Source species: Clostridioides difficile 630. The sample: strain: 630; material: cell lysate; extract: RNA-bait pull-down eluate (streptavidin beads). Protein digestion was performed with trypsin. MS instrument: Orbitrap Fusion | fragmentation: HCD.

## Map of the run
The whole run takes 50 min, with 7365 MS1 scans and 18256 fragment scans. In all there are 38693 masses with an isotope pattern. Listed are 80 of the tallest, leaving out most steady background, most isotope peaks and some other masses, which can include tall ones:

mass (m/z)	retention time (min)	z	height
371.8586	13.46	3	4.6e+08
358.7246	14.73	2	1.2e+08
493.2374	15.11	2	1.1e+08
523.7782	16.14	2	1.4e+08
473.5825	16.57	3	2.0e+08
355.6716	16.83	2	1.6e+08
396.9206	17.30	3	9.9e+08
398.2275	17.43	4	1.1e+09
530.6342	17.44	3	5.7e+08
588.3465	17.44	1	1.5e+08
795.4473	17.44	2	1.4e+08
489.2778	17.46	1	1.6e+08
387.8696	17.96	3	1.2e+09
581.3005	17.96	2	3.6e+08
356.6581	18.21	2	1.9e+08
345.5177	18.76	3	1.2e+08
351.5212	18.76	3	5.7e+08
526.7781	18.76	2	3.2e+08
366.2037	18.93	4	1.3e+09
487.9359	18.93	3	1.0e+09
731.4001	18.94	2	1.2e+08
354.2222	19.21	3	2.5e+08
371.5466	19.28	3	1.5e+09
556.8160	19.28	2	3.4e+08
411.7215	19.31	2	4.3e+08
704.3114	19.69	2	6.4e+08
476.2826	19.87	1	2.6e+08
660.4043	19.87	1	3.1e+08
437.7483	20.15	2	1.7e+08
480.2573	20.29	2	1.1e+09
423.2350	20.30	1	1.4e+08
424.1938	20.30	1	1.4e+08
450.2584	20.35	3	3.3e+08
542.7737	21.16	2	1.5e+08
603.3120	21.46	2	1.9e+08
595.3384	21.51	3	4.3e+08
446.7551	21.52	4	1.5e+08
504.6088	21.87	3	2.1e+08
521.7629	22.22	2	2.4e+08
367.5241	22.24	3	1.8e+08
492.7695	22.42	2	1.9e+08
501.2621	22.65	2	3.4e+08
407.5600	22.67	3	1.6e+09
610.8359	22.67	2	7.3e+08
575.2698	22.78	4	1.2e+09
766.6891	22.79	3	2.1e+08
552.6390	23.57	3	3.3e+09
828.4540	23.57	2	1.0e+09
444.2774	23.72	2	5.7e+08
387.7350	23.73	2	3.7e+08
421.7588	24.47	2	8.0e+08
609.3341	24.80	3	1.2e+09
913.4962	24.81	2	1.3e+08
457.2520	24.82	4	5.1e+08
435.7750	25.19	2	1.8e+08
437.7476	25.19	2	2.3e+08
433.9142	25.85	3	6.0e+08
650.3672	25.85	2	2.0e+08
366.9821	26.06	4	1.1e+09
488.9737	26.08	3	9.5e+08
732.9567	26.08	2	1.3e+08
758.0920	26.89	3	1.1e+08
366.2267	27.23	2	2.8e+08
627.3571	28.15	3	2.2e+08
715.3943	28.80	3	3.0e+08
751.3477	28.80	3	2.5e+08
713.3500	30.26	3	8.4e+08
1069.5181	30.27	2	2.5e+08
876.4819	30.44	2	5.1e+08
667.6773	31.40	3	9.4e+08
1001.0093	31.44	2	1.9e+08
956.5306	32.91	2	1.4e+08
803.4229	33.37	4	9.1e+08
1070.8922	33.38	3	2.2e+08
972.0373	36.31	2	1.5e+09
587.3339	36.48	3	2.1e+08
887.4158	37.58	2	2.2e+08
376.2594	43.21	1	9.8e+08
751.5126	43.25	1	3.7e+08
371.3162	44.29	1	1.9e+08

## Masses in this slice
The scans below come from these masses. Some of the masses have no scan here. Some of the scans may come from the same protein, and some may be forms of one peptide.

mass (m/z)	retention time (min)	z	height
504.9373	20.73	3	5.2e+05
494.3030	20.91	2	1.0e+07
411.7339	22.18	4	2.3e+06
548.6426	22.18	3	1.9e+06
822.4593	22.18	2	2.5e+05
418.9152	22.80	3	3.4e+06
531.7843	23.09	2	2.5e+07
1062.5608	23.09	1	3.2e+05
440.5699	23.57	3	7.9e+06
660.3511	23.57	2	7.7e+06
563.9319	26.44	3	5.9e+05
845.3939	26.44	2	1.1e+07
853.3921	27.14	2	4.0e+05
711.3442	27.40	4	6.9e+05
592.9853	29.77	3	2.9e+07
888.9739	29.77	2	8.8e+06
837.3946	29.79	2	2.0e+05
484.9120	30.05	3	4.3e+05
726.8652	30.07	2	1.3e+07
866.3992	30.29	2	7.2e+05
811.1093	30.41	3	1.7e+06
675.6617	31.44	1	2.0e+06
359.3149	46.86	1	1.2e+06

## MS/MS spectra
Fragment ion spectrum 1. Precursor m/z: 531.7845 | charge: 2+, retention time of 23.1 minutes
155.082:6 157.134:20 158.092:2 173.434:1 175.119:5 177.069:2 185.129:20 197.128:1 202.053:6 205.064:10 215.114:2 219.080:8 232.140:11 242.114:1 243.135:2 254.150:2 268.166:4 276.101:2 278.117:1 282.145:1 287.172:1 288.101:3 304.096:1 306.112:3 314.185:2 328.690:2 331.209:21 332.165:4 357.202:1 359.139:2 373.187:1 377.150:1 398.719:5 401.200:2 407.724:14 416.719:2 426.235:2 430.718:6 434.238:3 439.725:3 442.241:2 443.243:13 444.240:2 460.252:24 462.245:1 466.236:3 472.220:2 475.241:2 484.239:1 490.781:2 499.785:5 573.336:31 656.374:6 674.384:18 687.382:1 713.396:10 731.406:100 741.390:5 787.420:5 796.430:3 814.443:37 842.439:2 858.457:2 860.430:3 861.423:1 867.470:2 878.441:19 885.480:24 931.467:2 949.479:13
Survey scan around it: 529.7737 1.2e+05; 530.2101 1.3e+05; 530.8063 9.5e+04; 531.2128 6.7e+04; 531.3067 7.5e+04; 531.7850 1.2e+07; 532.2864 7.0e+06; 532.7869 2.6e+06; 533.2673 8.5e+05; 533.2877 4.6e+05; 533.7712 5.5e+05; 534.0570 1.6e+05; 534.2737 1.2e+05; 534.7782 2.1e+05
Peak labels: {"157.134": "a(2)", "158.092": "y(1)-NH3", "175.119": "y(1)", "177.069": "internal M[Oxidation]G-CO", "185.129": "b(2)", "205.064": "internal M[Oxidation]G", "215.114": "y(2)-NH3", "219.080": "internal AM[Oxidation]", "232.140": "y(2)", "243.135": "internal LE", "268.166": "b(3)-CH4SO", "276.101": "internal AM[Oxidation]G", "287.172": "y(5)²⁺", "288.101": "internal M[Oxidation]GT-H2O", "306.112": "internal M[Oxidation]GT", "314.185": "y(3)-NH3", "328.690": "y(6)-H2O²⁺", "331.209": "y(3)", "332.165": "b(3)", "357.202": "y(7)-H2O²⁺", "377.150": "internal AM[Oxidation]GT", "407.724": "y(8)-CH4SO²⁺", "426.235": "b(5)-CH4SO", "430.718": "y(8)-H2O²⁺", "439.725": "y(8)²⁺", "442.241": "y(4)-H2O", "443.243": "y(9)-CH4SO²⁺", "460.252": "y(4)", "466.236": "y(9)-H2O²⁺", "472.220": "b(5)-H2O", "475.241": "y(9)²⁺", "499.785": "p-CH4SO²⁺", "573.336": "y(5)", "656.374": "y(6)-H2O", "674.384": "y(6)", "713.396": "y(7)-H2O", "731.406": "y(7)", "814.443": "y(8)-CH4SO", "860.430": "y(8)-H2O", "861.423": "y(8)-NH3", "878.441": "y(8)", "885.480": "y(9)-CH4SO", "931.467": "y(9)-H2O", "949.479": "y(9)"}
Potential peptides:
1. IAM[Oxidation]GTLEVGR, probability 0.99
Protein: Acyl-CoA dehydrogenase, short-chain specific (acdB, Q188I5)

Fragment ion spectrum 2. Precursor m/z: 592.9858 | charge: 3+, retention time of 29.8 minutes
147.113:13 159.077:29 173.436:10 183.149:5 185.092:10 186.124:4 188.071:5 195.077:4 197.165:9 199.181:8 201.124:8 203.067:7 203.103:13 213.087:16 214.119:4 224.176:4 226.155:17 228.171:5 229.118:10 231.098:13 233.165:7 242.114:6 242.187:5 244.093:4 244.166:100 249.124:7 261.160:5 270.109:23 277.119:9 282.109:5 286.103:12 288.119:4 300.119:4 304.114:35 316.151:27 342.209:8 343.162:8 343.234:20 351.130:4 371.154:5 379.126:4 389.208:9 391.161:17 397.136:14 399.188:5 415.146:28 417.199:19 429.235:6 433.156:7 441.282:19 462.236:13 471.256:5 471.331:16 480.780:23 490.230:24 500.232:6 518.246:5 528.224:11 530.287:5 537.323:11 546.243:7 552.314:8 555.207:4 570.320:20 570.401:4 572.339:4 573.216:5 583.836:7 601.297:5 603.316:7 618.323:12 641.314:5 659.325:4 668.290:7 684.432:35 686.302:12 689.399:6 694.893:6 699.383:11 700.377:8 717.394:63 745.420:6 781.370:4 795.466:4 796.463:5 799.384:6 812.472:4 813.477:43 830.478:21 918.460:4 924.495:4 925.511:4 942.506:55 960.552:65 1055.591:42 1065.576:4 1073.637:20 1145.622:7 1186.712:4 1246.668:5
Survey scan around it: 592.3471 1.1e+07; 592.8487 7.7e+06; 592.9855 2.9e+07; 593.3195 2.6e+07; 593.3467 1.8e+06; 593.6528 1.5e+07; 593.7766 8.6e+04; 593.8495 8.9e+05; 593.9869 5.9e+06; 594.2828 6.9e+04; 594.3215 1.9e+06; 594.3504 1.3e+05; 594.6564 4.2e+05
Peak labels: {"147.113": "y(1)", "159.077": "b(2)", "226.155": "y(2)-H2O", "244.166": "y(2)", "270.109": "b(3)-H2O", "286.103": "internal TSD-H2O", "288.119": "b(3)", "304.114": "internal TSD", "316.151": "internal SDL", "343.162": "internal ENV", "343.234": "y(3)", "371.154": "b(4)-H2O", "391.161": "internal FEN", "417.199": "internal TSDL", "429.235": "internal SDLI", "433.156": "internal ETSD", "441.282": "internal NVKV", "471.256": "internal ENVK", "471.331": "y(4)", "480.780": "y(8)²⁺", "490.230": "internal FENV", "537.323": "y(9)²⁺", "570.401": "y(5)", "573.216": "b(6)-H2O", "686.302": "b(7)-H2O", "694.893": "y(12)²⁺", "745.420": "y(13)²⁺", "795.466": "y(7)-H2O", "796.463": "y(7)-NH3", "799.384": "b(8)-H2O", "813.477": "y(7)", "960.552": "y(8)", "1073.637": "y(9)", "1186.712": "y(10)"}
Potential peptides:
1. GTETSDLIFENVKVPK, probability 0.99
Protein: Acyl-CoA dehydrogenase, short-chain specific (acdB, Q188I5)

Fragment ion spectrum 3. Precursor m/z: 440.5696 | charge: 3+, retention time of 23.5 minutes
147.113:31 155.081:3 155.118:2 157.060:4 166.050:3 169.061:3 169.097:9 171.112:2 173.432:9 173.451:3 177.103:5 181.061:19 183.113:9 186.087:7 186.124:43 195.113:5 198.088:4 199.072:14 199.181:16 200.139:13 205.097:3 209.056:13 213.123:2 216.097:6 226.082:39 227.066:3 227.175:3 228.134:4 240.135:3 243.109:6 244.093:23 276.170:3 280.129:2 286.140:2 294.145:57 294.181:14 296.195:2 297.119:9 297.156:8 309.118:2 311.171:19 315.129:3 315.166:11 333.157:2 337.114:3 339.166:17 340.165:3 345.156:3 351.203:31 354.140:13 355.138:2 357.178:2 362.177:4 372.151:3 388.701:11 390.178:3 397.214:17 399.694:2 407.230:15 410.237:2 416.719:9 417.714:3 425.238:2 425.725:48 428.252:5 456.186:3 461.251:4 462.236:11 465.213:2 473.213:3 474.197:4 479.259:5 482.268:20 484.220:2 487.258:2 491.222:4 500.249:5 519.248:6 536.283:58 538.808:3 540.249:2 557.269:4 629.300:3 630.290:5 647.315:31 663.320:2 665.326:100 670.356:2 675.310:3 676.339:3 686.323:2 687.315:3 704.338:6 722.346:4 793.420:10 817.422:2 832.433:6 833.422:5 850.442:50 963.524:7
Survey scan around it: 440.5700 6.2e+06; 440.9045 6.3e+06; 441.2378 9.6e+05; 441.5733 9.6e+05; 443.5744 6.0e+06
Peak labels: {"147.113": "y(1)", "171.112": "internal LG", "177.103": "internal GF-CO", "186.087": "internal GQ", "186.124": "internal GK", "199.181": "internal LL-CO", "200.139": "internal NL-CO", "205.097": "internal GF", "216.097": "a(2)", "226.082": "b(2)-H2O", "227.066": "b(2)-NH3", "227.175": "internal LL", "228.134": "internal NL", "240.135": "y(4)²⁺", "243.109": "internal GQG", "244.093": "b(2)", "276.170": "y(2)-H2O", "294.181": "y(2)", "297.119": "internal EGQ-H2O", "297.156": "internal GKE-H2O", "315.129": "internal EGQ", "315.166": "internal GKE", "333.157": "internal QGF", "339.166": "b(3)-H2O", "351.203": "y(3)", "357.178": "b(3)", "372.151": "internal EGQG", "388.701": "y(7)-NH3²⁺", "390.178": "internal GQGF", "397.214": "y(7)²⁺", "416.719": "y(8)-H2O²⁺", "425.725": "y(8)²⁺", "428.252": "internal LGKE", "461.251": "y(4)-H2O", "462.236": "y(4)-NH3", "479.259": "y(4)", "482.268": "y(9)²⁺", "536.283": "y(5)", "538.808": "y(10)²⁺", "647.315": "y(6)-H2O", "665.326": "y(6)", "793.420": "y(7)", "832.433": "y(8)-H2O", "833.422": "y(8)-NH3", "850.442": "y(8)", "963.524": "y(9)"}
Potential peptides:
1. ENLLGKEGQGFK, probability 0.99
Protein: Acyl-CoA dehydrogenase, short-chain specific (acdB, Q188I5)

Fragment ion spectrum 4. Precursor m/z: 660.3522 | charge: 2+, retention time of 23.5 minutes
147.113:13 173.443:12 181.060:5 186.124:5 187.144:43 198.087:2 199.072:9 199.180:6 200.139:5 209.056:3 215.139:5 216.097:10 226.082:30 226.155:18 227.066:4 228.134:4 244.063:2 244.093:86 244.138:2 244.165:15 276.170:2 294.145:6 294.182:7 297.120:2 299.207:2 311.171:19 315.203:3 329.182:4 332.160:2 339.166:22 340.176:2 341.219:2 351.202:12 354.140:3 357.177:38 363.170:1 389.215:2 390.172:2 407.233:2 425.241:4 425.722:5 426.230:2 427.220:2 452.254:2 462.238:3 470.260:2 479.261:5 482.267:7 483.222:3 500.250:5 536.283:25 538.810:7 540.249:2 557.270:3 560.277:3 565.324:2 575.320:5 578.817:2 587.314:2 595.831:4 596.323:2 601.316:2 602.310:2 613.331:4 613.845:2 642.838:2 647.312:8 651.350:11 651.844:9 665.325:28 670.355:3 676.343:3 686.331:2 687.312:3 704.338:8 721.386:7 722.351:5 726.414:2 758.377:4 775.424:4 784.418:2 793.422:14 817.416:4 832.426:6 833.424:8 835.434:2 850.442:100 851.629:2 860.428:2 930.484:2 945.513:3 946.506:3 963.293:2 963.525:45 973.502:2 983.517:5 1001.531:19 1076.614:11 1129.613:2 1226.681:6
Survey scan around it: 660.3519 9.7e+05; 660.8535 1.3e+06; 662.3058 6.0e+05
The same neutral mass as scan 3, at another charge and at about the same time. Shared peaks include that scan's y(5), y(6), y(7), y(8), y(8)²⁺, y(9), y(9)²⁺ and y(10)²⁺.
Peak labels: {"147.113": "y(1)", "186.124": "internal GK", "200.139": "internal NL-CO", "216.097": "a(2)", "226.082": "b(2)-H2O", "227.066": "b(2)-NH3", "228.134": "internal NL", "244.093": "b(2)", "276.170": "y(2)-H2O", "294.182": "y(2)", "299.207": "internal LGK", "329.182": "a(3)", "339.166": "b(3)-H2O", "341.219": "internal NLL", "351.202": "y(3)", "357.177": "b(3)", "425.722": "y(8)²⁺", "452.254": "b(4)-H2O", "462.238": "y(4)-NH3", "470.260": "b(4)", "479.261": "y(4)", "482.267": "y(9)²⁺", "536.283": "y(5)", "538.810": "y(10)²⁺", "587.314": "y(11)-NH3²⁺", "595.831": "y(11)²⁺", "647.312": "y(6)-H2O", "651.350": "p-H2O²⁺", "651.844": "p-NH3²⁺", "665.325": "y(6)", "784.418": "b(7)", "793.422": "y(7)", "832.426": "y(8)-H2O", "850.442": "y(8)", "945.513": "y(9)-H2O", "946.506": "y(9)-NH3", "963.525": "y(9)", "1076.614": "y(10)"}
Potential peptides:
1. ENLLGKEGQGFK, probability 0.99
Protein: Acyl-CoA dehydrogenase, short-chain specific (acdB, Q188I5)

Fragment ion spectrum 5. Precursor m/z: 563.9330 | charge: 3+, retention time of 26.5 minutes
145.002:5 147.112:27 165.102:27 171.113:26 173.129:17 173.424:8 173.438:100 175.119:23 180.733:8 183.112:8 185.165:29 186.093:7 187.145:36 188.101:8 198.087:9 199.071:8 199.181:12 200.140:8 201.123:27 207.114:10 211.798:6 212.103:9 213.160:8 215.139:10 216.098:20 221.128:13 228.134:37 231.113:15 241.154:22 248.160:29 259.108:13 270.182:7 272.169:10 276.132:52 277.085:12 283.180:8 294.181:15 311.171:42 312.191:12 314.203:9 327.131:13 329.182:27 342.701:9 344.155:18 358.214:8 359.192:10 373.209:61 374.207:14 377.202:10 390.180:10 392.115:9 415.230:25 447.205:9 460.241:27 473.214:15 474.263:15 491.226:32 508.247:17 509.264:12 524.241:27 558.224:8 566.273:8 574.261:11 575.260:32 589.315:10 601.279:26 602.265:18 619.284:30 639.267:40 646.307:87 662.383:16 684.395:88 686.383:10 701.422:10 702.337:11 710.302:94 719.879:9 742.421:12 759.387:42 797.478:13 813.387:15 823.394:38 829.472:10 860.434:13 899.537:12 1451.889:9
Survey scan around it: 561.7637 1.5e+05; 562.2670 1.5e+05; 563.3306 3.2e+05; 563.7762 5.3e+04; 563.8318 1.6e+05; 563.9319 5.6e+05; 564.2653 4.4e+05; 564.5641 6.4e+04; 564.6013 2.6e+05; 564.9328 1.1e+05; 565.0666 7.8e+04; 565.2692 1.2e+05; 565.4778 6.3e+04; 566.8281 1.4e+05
Peak labels: {"147.112": "y(1)", "248.160": "y(2)", "259.108": "b(2)-NH3", "276.132": "b(2)", "344.155": "internal QNT", "359.192": "y(3)-H2O", "377.202": "y(3)", "390.180": "b(3)", "392.115": "internal DM[Oxidation]E", "460.241": "y(4)-CH4SO", "473.214": "b(4)-H2O", "491.226": "b(4)", "524.241": "y(4)", "601.279": "b(5)-H2O", "602.265": "b(5)-NH3", "619.284": "b(5)", "639.267": "y(5)", "646.307": "y(6)-CH4SO", "710.302": "y(6)", "759.387": "y(7)-CH4SO", "823.394": "y(7)", "860.434": "y(8)-CH4SO"}
Potential peptides:
1. FQNTQFTIADM[Oxidation]ETK, probability 0.99
Protein: Acyl-CoA dehydrogenase, short-chain specific (acdB, Q188I5)

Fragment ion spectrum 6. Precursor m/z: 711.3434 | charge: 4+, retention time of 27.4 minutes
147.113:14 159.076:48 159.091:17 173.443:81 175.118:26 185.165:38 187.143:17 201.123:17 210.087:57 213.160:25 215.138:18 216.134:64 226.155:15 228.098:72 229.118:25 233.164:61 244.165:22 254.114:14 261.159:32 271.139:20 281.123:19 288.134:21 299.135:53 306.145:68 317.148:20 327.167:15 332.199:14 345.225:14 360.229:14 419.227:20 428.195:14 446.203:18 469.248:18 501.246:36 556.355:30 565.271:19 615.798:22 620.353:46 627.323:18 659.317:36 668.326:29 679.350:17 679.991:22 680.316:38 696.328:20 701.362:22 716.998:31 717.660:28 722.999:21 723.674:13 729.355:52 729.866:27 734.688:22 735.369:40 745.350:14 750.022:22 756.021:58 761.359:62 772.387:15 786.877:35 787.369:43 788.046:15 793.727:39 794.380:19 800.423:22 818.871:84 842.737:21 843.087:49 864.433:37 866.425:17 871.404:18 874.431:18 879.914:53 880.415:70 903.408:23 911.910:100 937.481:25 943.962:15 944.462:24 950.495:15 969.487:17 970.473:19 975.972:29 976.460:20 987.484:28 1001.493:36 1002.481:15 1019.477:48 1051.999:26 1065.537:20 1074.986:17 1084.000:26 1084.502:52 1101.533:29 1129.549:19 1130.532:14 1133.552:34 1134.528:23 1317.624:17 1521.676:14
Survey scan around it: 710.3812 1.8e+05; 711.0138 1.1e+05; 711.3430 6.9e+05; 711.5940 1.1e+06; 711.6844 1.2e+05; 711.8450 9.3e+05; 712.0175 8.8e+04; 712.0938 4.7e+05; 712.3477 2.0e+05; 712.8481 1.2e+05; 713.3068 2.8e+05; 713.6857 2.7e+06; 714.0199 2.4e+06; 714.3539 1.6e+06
Peak labels: {"159.076": "b(2)", "159.091": "immonium W", "175.118": "y(1)", "228.098": "b(3)-H2O", "288.134": "internal SAF-H2O", "299.135": "b(4)-H2O", "306.145": "internal SAF", "317.148": "b(4)", "332.199": "internal AFI", "345.225": "y(3)", "360.229": "internal FIV", "419.227": "internal SAFI", "446.203": "b(5)-H2O", "469.248": "y(8)-CH4SO²⁺", "501.246": "y(8)²⁺", "556.355": "y(5)-CH4SO", "565.271": "y(10)²⁺", "615.798": "y(11)²⁺", "620.353": "y(5)", "659.317": "y(12)²⁺", "679.991": "y(18)³⁺", "722.999": "y(19)³⁺", "729.355": "y(14)-CH4SO²⁺", "735.369": "y(6)", "756.021": "y(20)³⁺", "761.359": "y(14)²⁺", "786.877": "y(15)-CH4SO²⁺", "793.727": "y(21)³⁺", "800.423": "y(7)-CH4SO", "818.871": "y(15)²⁺", "842.737": "y(22)³⁺", "864.433": "y(7)", "866.425": "y(23)³⁺", "874.431": "b(9)-H2O", "879.914": "y(16)-CH4SO²⁺", "880.415": "y(16)-CH4SO²⁺ iso1", "903.408": "y(16)-NH3²⁺", "911.910": "y(16)²⁺", "937.481": "y(8)-CH4SO", "943.962": "y(17)-CH4SO²⁺", "944.462": "y(17)-CH4SO²⁺ iso1", "975.972": "y(17)²⁺", "987.484": "y(18)-CH4SO²⁺", "1001.493": "y(8)", "1019.477": "y(18)²⁺", "1051.999": "y(19)-CH4SO²⁺", "1065.537": "y(10)-CH4SO", "1074.986": "y(19)-H2O²⁺", "1084.000": "y(19)²⁺", "1084.502": "y(19)²⁺ iso1", "1101.533": "y(20)-CH4SO²⁺", "1129.549": "y(10)", "1133.552": "y(20)²⁺", "1317.624": "y(12)"}
Potential peptides:
1. GTSAFIVESKWDGFSTGAHEDKM[Oxidation]GIR, probability 0.99
Protein: Acyl-CoA dehydrogenase, short-chain specific (acdB, Q188I5)

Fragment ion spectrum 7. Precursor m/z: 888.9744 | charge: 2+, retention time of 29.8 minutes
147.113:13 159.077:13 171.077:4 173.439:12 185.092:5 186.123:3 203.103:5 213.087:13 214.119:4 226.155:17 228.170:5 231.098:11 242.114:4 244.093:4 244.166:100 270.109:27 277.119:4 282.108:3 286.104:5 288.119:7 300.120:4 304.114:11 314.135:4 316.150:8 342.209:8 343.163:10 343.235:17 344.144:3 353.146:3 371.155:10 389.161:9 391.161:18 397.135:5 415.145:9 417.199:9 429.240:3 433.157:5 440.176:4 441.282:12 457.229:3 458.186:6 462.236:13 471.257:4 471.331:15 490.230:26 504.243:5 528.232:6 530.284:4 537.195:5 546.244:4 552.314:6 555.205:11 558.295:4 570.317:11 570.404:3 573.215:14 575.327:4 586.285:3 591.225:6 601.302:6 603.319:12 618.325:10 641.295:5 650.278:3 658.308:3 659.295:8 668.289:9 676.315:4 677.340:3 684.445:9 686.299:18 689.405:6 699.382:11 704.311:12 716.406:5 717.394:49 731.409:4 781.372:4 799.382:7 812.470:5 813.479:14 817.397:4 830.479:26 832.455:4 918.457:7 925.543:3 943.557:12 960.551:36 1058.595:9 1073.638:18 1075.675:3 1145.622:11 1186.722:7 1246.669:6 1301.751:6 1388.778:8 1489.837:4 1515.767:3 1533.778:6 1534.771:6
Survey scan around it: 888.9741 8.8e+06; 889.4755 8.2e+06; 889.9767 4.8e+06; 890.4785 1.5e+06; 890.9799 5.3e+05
Same neutral mass as scan 2, at another charge and at about the same time. Recurring here: scan 2's y(2), y(3), y(4), y(5), y(7), y(8), y(9) and y(10).
Peak labels: {"147.113": "y(1)", "159.077": "b(2)", "186.123": "internal NV-CO", "203.103": "internal TE-CO", "213.087": "internal TE-H2O", "214.119": "internal NV", "226.155": "y(2)-H2O", "228.170": "internal VK", "231.098": "internal TE", "244.093": "internal EN", "244.166": "y(2)", "270.109": "b(3)-H2O", "277.119": "internal FE", "286.104": "internal TSD-H2O", "288.119": "b(3)", "304.114": "internal TSD", "316.150": "internal SDL", "343.163": "internal ENV", "343.235": "y(3)", "371.155": "b(4)-H2O", "389.161": "b(4)", "391.161": "internal FEN", "417.199": "internal TSDL", "433.157": "internal ETSD", "441.282": "internal NVKV", "458.186": "b(5)-H2O", "471.257": "internal ENVK", "471.331": "y(4)", "490.230": "internal FENV", "504.243": "internal IFEN", "570.404": "y(5)", "573.215": "b(6)-H2O", "591.225": "b(6)", "676.315": "a(7)", "684.445": "y(6)", "686.299": "b(7)-H2O", "704.311": "b(7)", "799.382": "b(8)-H2O", "813.479": "y(7)", "817.397": "b(8)", "960.551": "y(8)", "1073.638": "y(9)", "1186.722": "y(10)", "1301.751": "y(11)", "1388.778": "y(12)", "1489.837": "y(13)", "1515.767": "b(14)-H2O", "1533.778": "b(14)", "1534.771": "b(14) iso1"}
Potential peptides:
1. GTETSDLIFENVKVPK, probability 0.99
Protein: Acyl-CoA dehydrogenase, short-chain specific (acdB, Q188I5)

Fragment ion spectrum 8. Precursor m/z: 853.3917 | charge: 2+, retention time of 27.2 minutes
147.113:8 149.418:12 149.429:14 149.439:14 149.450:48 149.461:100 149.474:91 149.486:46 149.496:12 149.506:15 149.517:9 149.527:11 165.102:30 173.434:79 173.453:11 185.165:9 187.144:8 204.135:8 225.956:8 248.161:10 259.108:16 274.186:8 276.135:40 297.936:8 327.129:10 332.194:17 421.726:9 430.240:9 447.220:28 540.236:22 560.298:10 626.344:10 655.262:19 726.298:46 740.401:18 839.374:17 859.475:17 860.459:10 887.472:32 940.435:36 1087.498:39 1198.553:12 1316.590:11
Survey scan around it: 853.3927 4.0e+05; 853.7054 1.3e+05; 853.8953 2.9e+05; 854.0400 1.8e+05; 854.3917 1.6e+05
Against scan 5, the neutral mass is about 15.99 Da heavier. Shared peaks include scan 5's b(2), y(1) and y(2). Shifted by that mass: scan 5's y(4) to 540.236, y(5) to 655.262, y(6) to 726.298, y(7) to 839.374.
Peak labels: {"147.113": "y(1)", "248.161": "y(2)", "259.108": "b(2)-NH3", "276.135": "b(2)", "540.236": "y(4)", "655.262": "y(5)", "726.298": "y(6)", "839.374": "y(7)", "940.435": "y(8)", "1087.498": "y(9)", "1316.590": "y(11)"}
Potential peptides:
1. FQNTQFTIADM[Dioxidation]ETK, probability 0.90
Protein: Acyl-CoA dehydrogenase, short-chain specific (acdB, Q188I5)

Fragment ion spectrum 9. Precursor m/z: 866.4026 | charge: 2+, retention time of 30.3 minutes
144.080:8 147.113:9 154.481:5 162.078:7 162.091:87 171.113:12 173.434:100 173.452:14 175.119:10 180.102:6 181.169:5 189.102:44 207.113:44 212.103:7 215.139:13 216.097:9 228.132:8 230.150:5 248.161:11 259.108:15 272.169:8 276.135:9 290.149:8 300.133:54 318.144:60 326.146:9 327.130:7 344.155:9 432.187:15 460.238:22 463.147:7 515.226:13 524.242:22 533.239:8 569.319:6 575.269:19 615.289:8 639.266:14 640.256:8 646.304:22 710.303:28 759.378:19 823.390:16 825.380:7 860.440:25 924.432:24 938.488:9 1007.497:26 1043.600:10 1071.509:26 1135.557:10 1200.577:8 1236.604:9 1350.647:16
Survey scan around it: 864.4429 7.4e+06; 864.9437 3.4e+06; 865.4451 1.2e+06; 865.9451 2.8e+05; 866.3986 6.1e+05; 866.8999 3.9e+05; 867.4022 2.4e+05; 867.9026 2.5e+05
Relative to scan 5, the neutral mass is about 42.01 Da heavier. Shared peaks include scan 5's y(1), y(2), y(4), y(5), y(6) and y(7). Moved by the same mass: scan 5's b(2) to 318.144, b(3) to 432.187, b(4) to 533.239.
Peak labels: {"147.113": "y(1)", "162.091": "a(1)", "215.139": "internal TI", "216.097": "internal NT", "230.150": "y(2)-H2O", "248.161": "y(2)", "276.135": "internal QF", "290.149": "a(2)", "300.133": "b(2)-H2O", "318.144": "b(2)", "326.146": "internal QNT-H2O", "344.155": "internal QNT", "432.187": "b(3)", "460.238": "y(4)-CH4SO", "463.147": "internal ADM[Oxidation]E", "515.226": "b(4)-H2O", "524.242": "y(4)", "533.239": "b(4)", "575.269": "y(5)-CH4SO", "639.266": "y(5)", "646.304": "y(6)-CH4SO", "710.303": "y(6)", "823.390": "y(7)", "860.440": "y(8)-CH4SO", "924.432": "y(8)", "1071.509": "y(9)", "1135.557": "y(10)-CH4SO", "1236.604": "y(11)-CH4SO", "1350.647": "y(12)-CH4SO"}
Potential peptides:
1. [Acetyl]-FQNTQFTIADM[Oxidation]ETK, probability 0.90
Protein: Acyl-CoA dehydrogenase, short-chain specific (acdB, Q188I5)

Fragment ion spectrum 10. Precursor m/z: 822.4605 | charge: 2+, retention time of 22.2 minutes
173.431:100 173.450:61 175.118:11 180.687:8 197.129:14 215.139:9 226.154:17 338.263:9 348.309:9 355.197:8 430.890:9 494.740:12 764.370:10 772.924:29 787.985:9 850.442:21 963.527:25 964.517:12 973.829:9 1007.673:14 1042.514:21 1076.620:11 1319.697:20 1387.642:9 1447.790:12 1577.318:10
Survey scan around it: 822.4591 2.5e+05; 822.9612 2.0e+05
Compared with scan 4, this peptide measures about 324.22 Da heavier. Shared peaks include scan 4's y(8), y(9) and y(10).
Peak labels: {"197.129": "b(2)", "355.197": "internal PKE", "772.924": "y(14)²⁺", "850.442": "y(8)", "963.527": "y(9)", "1076.620": "y(10)", "1319.697": "y(12)", "1447.790": "y(13)"}
Potential peptides:
1. VPKENLLGKEGQGFK, probability 0.90
Protein: Acyl-CoA dehydrogenase, short-chain specific (acdB, Q188I5)

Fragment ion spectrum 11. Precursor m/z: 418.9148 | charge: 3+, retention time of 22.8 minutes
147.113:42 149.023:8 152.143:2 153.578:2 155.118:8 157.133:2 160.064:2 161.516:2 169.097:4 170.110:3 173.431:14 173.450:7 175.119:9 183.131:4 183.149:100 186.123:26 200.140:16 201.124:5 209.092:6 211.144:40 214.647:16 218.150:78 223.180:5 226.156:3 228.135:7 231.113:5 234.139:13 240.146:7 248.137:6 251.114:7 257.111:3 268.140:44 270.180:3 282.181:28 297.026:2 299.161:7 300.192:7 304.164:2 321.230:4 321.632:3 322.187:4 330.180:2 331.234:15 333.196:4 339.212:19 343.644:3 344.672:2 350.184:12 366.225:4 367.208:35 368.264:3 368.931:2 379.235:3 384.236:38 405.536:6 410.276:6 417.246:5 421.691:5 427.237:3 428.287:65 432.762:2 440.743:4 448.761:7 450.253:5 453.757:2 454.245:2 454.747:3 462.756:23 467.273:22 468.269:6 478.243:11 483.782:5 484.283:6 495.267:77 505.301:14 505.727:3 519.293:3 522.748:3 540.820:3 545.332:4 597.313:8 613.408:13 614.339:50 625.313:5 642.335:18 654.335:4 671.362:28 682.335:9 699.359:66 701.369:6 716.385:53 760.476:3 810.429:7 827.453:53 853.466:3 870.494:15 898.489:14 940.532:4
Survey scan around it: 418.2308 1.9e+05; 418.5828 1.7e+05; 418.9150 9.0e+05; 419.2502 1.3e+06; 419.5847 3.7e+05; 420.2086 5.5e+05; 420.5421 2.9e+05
Peak labels: {"147.113": "y(1)", "183.149": "internal PI-CO", "186.123": "internal GK", "200.140": "y(2)-H2O", "201.124": "y(2)-NH3", "211.144": "internal PI", "214.647": "y(4)²⁺", "218.150": "y(2)", "226.156": "internal KP", "228.135": "internal VQ", "240.146": "a(2)", "248.137": "b(4)²⁺", "251.114": "b(2)-NH3", "268.140": "b(2)", "270.180": "y(5)-NH3²⁺", "282.181": "internal PIA", "331.234": "y(3)", "339.212": "a(3)", "350.184": "b(6)²⁺", "367.208": "b(3)", "384.236": "internal RVQ", "410.276": "y(4)-H2O", "428.287": "y(4)", "454.245": "b(8)-NH3²⁺", "462.756": "b(8)²⁺", "467.273": "a(4)", "478.243": "b(4)-NH3", "495.267": "b(4)", "519.293": "b(9)²⁺", "613.408": "y(6)", "614.339": "a(5)", "625.313": "b(5)-NH3", "642.335": "b(5)", "671.362": "a(6)", "682.335": "b(6)-NH3", "699.359": "b(6)", "760.476": "y(7)", "810.429": "b(7)-NH3", "827.453": "b(7)"}
Potential peptides:
1. [Gln->pyro-Glu]-QRVQFGKPIAK, probability 0.99
Protein: Acyl-CoA dehydrogenase, short-chain specific (acdB, Q188I5)

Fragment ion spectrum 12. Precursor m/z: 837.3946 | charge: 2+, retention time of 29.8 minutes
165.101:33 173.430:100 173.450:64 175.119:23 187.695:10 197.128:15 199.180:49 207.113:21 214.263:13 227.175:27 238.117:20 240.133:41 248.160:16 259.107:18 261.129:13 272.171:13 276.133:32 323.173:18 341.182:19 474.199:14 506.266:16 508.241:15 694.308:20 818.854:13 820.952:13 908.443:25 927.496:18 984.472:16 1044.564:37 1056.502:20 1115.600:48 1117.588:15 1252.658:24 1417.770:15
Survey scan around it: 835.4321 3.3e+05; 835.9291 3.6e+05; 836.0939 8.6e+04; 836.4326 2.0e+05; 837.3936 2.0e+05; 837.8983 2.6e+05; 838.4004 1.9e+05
Compared with scan 5, this peptide measures about 16.00 Da lighter. Recurring here: that scan's b(2) and y(2). Moved by the same mass: that scan's y(4) to 508.241, y(6) to 694.308.
Peak labels: {"248.160": "y(2)", "259.107": "b(2)-NH3", "276.133": "b(2)", "474.199": "b(4)-NH3", "508.241": "y(4)", "694.308": "y(6)", "908.443": "y(8)"}
Potential peptides:
1. FQNTQFTIADMETK, probability 0.90
Protein: Acyl-CoA dehydrogenase, short-chain specific (acdB, Q188I5)

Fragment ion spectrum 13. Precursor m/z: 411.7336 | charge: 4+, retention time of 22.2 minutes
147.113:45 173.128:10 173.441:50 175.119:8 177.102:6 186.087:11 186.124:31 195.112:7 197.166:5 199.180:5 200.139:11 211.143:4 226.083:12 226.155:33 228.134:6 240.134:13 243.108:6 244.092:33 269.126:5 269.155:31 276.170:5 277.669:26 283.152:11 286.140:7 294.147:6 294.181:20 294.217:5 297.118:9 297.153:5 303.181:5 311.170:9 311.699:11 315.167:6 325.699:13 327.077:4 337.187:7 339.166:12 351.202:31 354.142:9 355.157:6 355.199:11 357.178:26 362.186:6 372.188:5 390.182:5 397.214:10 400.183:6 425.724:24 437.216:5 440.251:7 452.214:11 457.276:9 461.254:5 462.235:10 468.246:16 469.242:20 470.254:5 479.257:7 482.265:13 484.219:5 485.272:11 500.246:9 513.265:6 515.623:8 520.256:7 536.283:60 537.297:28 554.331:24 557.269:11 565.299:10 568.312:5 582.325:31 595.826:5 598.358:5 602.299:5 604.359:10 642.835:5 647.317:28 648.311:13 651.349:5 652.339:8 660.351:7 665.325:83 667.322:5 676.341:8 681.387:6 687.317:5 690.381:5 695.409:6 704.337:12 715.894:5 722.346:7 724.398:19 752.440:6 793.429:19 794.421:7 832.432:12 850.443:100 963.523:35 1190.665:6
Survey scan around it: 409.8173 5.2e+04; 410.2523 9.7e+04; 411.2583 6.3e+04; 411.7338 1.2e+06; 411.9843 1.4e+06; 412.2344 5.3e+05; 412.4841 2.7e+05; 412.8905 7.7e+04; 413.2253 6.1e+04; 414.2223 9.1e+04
Relative to scan 4, the neutral mass is about 324.22 Da heavier. The peaks in common include scan 4's y(4), y(5), y(6), y(8), y(8)²⁺, y(9), y(9)²⁺ and y(11)²⁺. Moved by the same mass: scan 4's b(2) to 568.312 (b(5) here), b(3) to 681.387 (b(6) here).
Peak labels: {"147.113": "y(1)", "186.087": "internal GQ", "186.124": "internal GK", "200.139": "internal NL-CO", "226.083": "internal EN-H2O", "226.155": "internal PK", "228.134": "internal NL", "240.134": "y(4)²⁺", "243.108": "internal GQG", "244.092": "internal EN", "276.170": "y(2)-H2O", "294.181": "y(2)", "315.167": "internal GKE", "337.187": "internal PKE-H2O", "339.166": "internal ENL-H2O", "351.202": "y(3)", "355.199": "internal PKE", "357.178": "internal ENL", "372.188": "internal KEN", "397.214": "y(7)²⁺", "425.724": "y(8)²⁺", "462.235": "y(4)-NH3", "469.242": "internal PKEN", "479.257": "y(4)", "482.265": "y(9)²⁺", "485.272": "internal KENL", "515.623": "y(14)³⁺", "536.283": "y(5)", "568.312": "b(5)", "582.325": "internal PKENL", "595.826": "y(11)²⁺", "647.317": "y(6)-H2O", "651.349": "y(12)-H2O²⁺", "660.351": "y(12)²⁺", "665.325": "y(6)", "681.387": "b(6)", "695.409": "internal PKENLL", "724.398": "y(13)²⁺", "832.432": "y(8)-H2O", "850.443": "y(8)", "963.523": "y(9)"}
Potential peptides:
1. VPKENLLGKEGQGFK, probability 0.99
Protein: Acyl-CoA dehydrogenase, short-chain specific (acdB, Q188I5)

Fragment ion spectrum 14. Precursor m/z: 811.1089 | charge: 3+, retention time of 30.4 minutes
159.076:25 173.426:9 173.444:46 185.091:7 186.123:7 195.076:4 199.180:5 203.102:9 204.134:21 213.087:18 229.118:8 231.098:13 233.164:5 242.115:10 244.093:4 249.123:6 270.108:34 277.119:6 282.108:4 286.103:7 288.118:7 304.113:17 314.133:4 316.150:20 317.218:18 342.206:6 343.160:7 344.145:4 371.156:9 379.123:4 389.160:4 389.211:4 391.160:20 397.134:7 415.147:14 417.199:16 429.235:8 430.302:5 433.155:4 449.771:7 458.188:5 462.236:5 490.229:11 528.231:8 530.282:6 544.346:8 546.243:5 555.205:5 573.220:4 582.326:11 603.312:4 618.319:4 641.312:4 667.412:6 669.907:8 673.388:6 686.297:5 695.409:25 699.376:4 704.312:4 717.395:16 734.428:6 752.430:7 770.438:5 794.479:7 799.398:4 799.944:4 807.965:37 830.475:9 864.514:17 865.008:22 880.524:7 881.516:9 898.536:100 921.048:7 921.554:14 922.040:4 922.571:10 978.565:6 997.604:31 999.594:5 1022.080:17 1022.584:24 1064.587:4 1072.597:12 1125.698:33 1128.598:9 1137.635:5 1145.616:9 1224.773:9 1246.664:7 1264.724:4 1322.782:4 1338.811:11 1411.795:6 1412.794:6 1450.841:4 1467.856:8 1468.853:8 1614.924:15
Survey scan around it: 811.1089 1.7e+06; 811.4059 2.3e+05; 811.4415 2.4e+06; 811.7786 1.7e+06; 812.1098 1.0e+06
Relative to scan 2, this peptide measures about 654.37 Da heavier. Shared peaks include scan 2's b(2) and b(3). Shifted by that mass: scan 2's y(2) to 898.536 (y(8) here), y(3) to 997.604 (y(9) here), y(4) to 1125.698 (y(10) here), y(5) to 1224.773 (y(11) here), y(7) to 1467.856 (y(13) here).
Peak labels: {"159.076": "b(2)", "186.123": "y(2)-H2O", "203.102": "internal TE-CO", "204.134": "y(2)", "213.087": "internal TE-H2O", "229.118": "internal DL", "231.098": "internal TE", "244.093": "internal EN", "249.123": "internal FE-CO", "270.108": "b(3)-H2O", "277.119": "internal FE", "286.103": "internal TSD-H2O", "288.118": "b(3)", "304.113": "internal TSD", "316.150": "internal SDL", "317.218": "y(3)", "343.160": "internal ENV", "371.156": "b(4)-H2O", "391.160": "internal FEN", "417.199": "internal TSDL", "429.235": "internal SDLI", "430.302": "y(4)", "433.155": "internal ETSD", "449.771": "y(8)²⁺", "458.188": "b(5)-H2O", "490.229": "internal FENV", "544.346": "y(5)", "573.220": "b(6)-H2O", "582.326": "internal PKENL", "669.907": "y(12)²⁺", "673.388": "y(6)", "686.297": "b(7)-H2O", "695.409": "internal PKENLL", "704.312": "b(7)", "734.428": "y(13)²⁺", "807.965": "y(14)²⁺", "864.514": "y(15)²⁺", "880.524": "y(8)-H2O", "881.516": "y(8)-NH3", "898.536": "y(8)", "921.048": "y(16)²⁺", "921.554": "y(16)²⁺ iso1", "978.565": "y(17)²⁺", "997.604": "y(9)", "1022.080": "y(18)²⁺", "1022.584": "y(18)²⁺ iso1", "1072.597": "y(19)²⁺", "1125.698": "y(10)", "1224.773": "y(11)", "1338.811": "y(12)", "1467.856": "y(13)", "1468.853": "y(13) iso1", "1614.924": "y(14)"}
Potential peptides:
1. GTETSDLIFENVKVPKENLLGK, probability 0.99
Protein: Acyl-CoA dehydrogenase, short-chain specific (acdB, Q188I5)

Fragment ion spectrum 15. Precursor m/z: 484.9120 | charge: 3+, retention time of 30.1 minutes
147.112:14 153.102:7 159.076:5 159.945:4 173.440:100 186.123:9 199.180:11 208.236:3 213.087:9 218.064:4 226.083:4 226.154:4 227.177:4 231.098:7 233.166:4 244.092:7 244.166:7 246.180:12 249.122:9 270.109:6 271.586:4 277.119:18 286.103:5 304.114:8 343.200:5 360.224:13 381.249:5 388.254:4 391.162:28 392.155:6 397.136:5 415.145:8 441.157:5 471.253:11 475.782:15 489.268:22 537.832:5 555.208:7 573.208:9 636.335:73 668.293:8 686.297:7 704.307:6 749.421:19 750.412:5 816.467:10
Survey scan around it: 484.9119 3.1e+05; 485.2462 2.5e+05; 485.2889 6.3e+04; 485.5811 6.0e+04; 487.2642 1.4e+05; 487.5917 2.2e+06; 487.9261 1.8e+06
Relative to scan 7, the neutral mass is about 324.22 Da lighter. Recurring here: scan 7's b(2), b(7) and y(1). Shifted by that mass: scan 7's y(5) to 246.180 (y(2) here), y(6) to 360.224 (y(3) here), y(7) to 489.268 (y(4) here), y(8) to 636.335 (y(5) here), y(9) to 749.421 (y(6) here).
Peak labels: {"147.112": "y(1)", "159.076": "b(2)", "246.180": "y(2)", "270.109": "b(3)-H2O", "286.103": "internal TSD-H2O", "304.114": "internal TSD", "343.200": "y(3)-NH3", "360.224": "y(3)", "391.162": "internal FEN", "471.253": "y(4)-H2O", "489.268": "y(4)", "573.208": "b(6)-H2O", "636.335": "y(5)", "686.297": "b(7)-H2O", "704.307": "b(7)", "749.421": "y(6)"}
Potential peptides:
1. GTETSDLIFENVK, probability 0.99
Protein: Acyl-CoA dehydrogenase, short-chain specific (acdB, Q188I5)

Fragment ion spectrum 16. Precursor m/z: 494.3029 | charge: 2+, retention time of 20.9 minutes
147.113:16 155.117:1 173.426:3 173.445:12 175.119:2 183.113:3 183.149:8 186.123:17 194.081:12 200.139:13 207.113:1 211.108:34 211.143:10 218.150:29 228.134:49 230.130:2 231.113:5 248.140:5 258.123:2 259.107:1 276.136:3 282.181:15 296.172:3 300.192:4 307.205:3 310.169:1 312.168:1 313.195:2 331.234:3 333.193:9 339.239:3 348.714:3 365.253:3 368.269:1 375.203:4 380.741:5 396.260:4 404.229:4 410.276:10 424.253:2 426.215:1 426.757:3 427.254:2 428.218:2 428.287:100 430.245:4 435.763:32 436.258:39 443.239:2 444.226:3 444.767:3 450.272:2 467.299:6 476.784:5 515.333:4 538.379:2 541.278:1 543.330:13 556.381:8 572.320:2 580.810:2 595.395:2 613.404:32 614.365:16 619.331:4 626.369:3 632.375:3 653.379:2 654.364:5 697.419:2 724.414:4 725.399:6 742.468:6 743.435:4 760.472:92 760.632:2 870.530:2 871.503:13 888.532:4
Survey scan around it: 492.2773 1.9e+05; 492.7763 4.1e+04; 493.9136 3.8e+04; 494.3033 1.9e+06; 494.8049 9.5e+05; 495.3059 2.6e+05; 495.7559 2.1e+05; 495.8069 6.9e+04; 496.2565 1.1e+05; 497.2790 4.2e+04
Against scan 11, the neutral mass is about 267.13 Da lighter. Shared peaks include that scan's y(1), y(2), y(3), y(4), y(6) and y(7). Shifted by that mass: that scan's b(4) to 228.134 (b(2) here), b(5) to 375.203 (b(3) here).
Peak labels: {"147.113": "y(1)", "183.149": "internal PI-CO", "186.123": "internal GK", "200.139": "a(2)", "211.108": "b(2)-NH3", "211.143": "internal PI", "218.150": "y(2)", "228.134": "b(2)", "248.140": "internal QF-CO", "276.136": "internal QF", "282.181": "internal PIA", "307.205": "y(6)²⁺", "331.234": "y(3)", "333.193": "internal FGK", "339.239": "internal KPI", "375.203": "b(3)", "380.741": "y(7)²⁺", "396.260": "internal GKPI", "410.276": "y(4)-H2O", "428.287": "y(4)", "430.245": "internal FGKP", "436.258": "y(8)-NH3²⁺", "444.767": "y(8)²⁺", "556.381": "y(5)", "613.404": "y(6)", "760.472": "y(7)", "871.503": "y(8)-NH3", "888.532": "y(8)"}
Potential peptides:
1. VQFGKPIAK, probability 0.99
Protein: Acyl-CoA dehydrogenase, short-chain specific (acdB, Q188I5)

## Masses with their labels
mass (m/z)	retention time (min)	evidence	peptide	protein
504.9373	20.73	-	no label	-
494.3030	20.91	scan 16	VQFGKPIAK	acdB
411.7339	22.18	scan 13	VPKENLLGKEGQGFK	acdB
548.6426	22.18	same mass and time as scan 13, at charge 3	VPKENLLGKEGQGFK	acdB
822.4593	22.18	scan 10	VPKENLLGKEGQGFK	acdB
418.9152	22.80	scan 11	[Gln->pyro-Glu]-QRVQFGKPIAK	acdB
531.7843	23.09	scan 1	IAM[Oxidation]GTLEVGR	acdB
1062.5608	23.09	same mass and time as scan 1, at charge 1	IAM[Oxidation]GTLEVGR	acdB
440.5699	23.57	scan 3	ENLLGKEGQGFK	acdB
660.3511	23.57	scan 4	ENLLGKEGQGFK	acdB
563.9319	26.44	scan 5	FQNTQFTIADM[Oxidation]ETK	acdB
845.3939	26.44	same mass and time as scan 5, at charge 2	FQNTQFTIADM[Oxidation]ETK	acdB
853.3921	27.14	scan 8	FQNTQFTIADM[Dioxidation]ETK	acdB
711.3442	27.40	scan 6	GTSAFIVESKWDGFSTGAHEDKM[Oxidation]GIR	acdB
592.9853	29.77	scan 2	GTETSDLIFENVKVPK	acdB
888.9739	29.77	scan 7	GTETSDLIFENVKVPK	acdB
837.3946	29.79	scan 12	FQNTQFTIADMETK	acdB
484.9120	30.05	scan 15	GTETSDLIFENVK	acdB
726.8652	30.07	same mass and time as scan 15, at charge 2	GTETSDLIFENVK	acdB
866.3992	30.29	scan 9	[Acetyl]-FQNTQFTIADM[Oxidation]ETK	acdB
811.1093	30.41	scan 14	GTETSDLIFENVKVPKENLLGK	acdB
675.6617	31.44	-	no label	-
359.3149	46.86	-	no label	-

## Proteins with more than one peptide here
- Scans 1, 2, 3, 4, 5, 6, 7, 8, 9, 10, 11, 12, 13, 14, 15 and 16: 10 peptides of Acyl-CoA dehydrogenase, short-chain specific (acdB, Q188I5). These scans cover residues 178-241 and 265-289 of its 377 residues.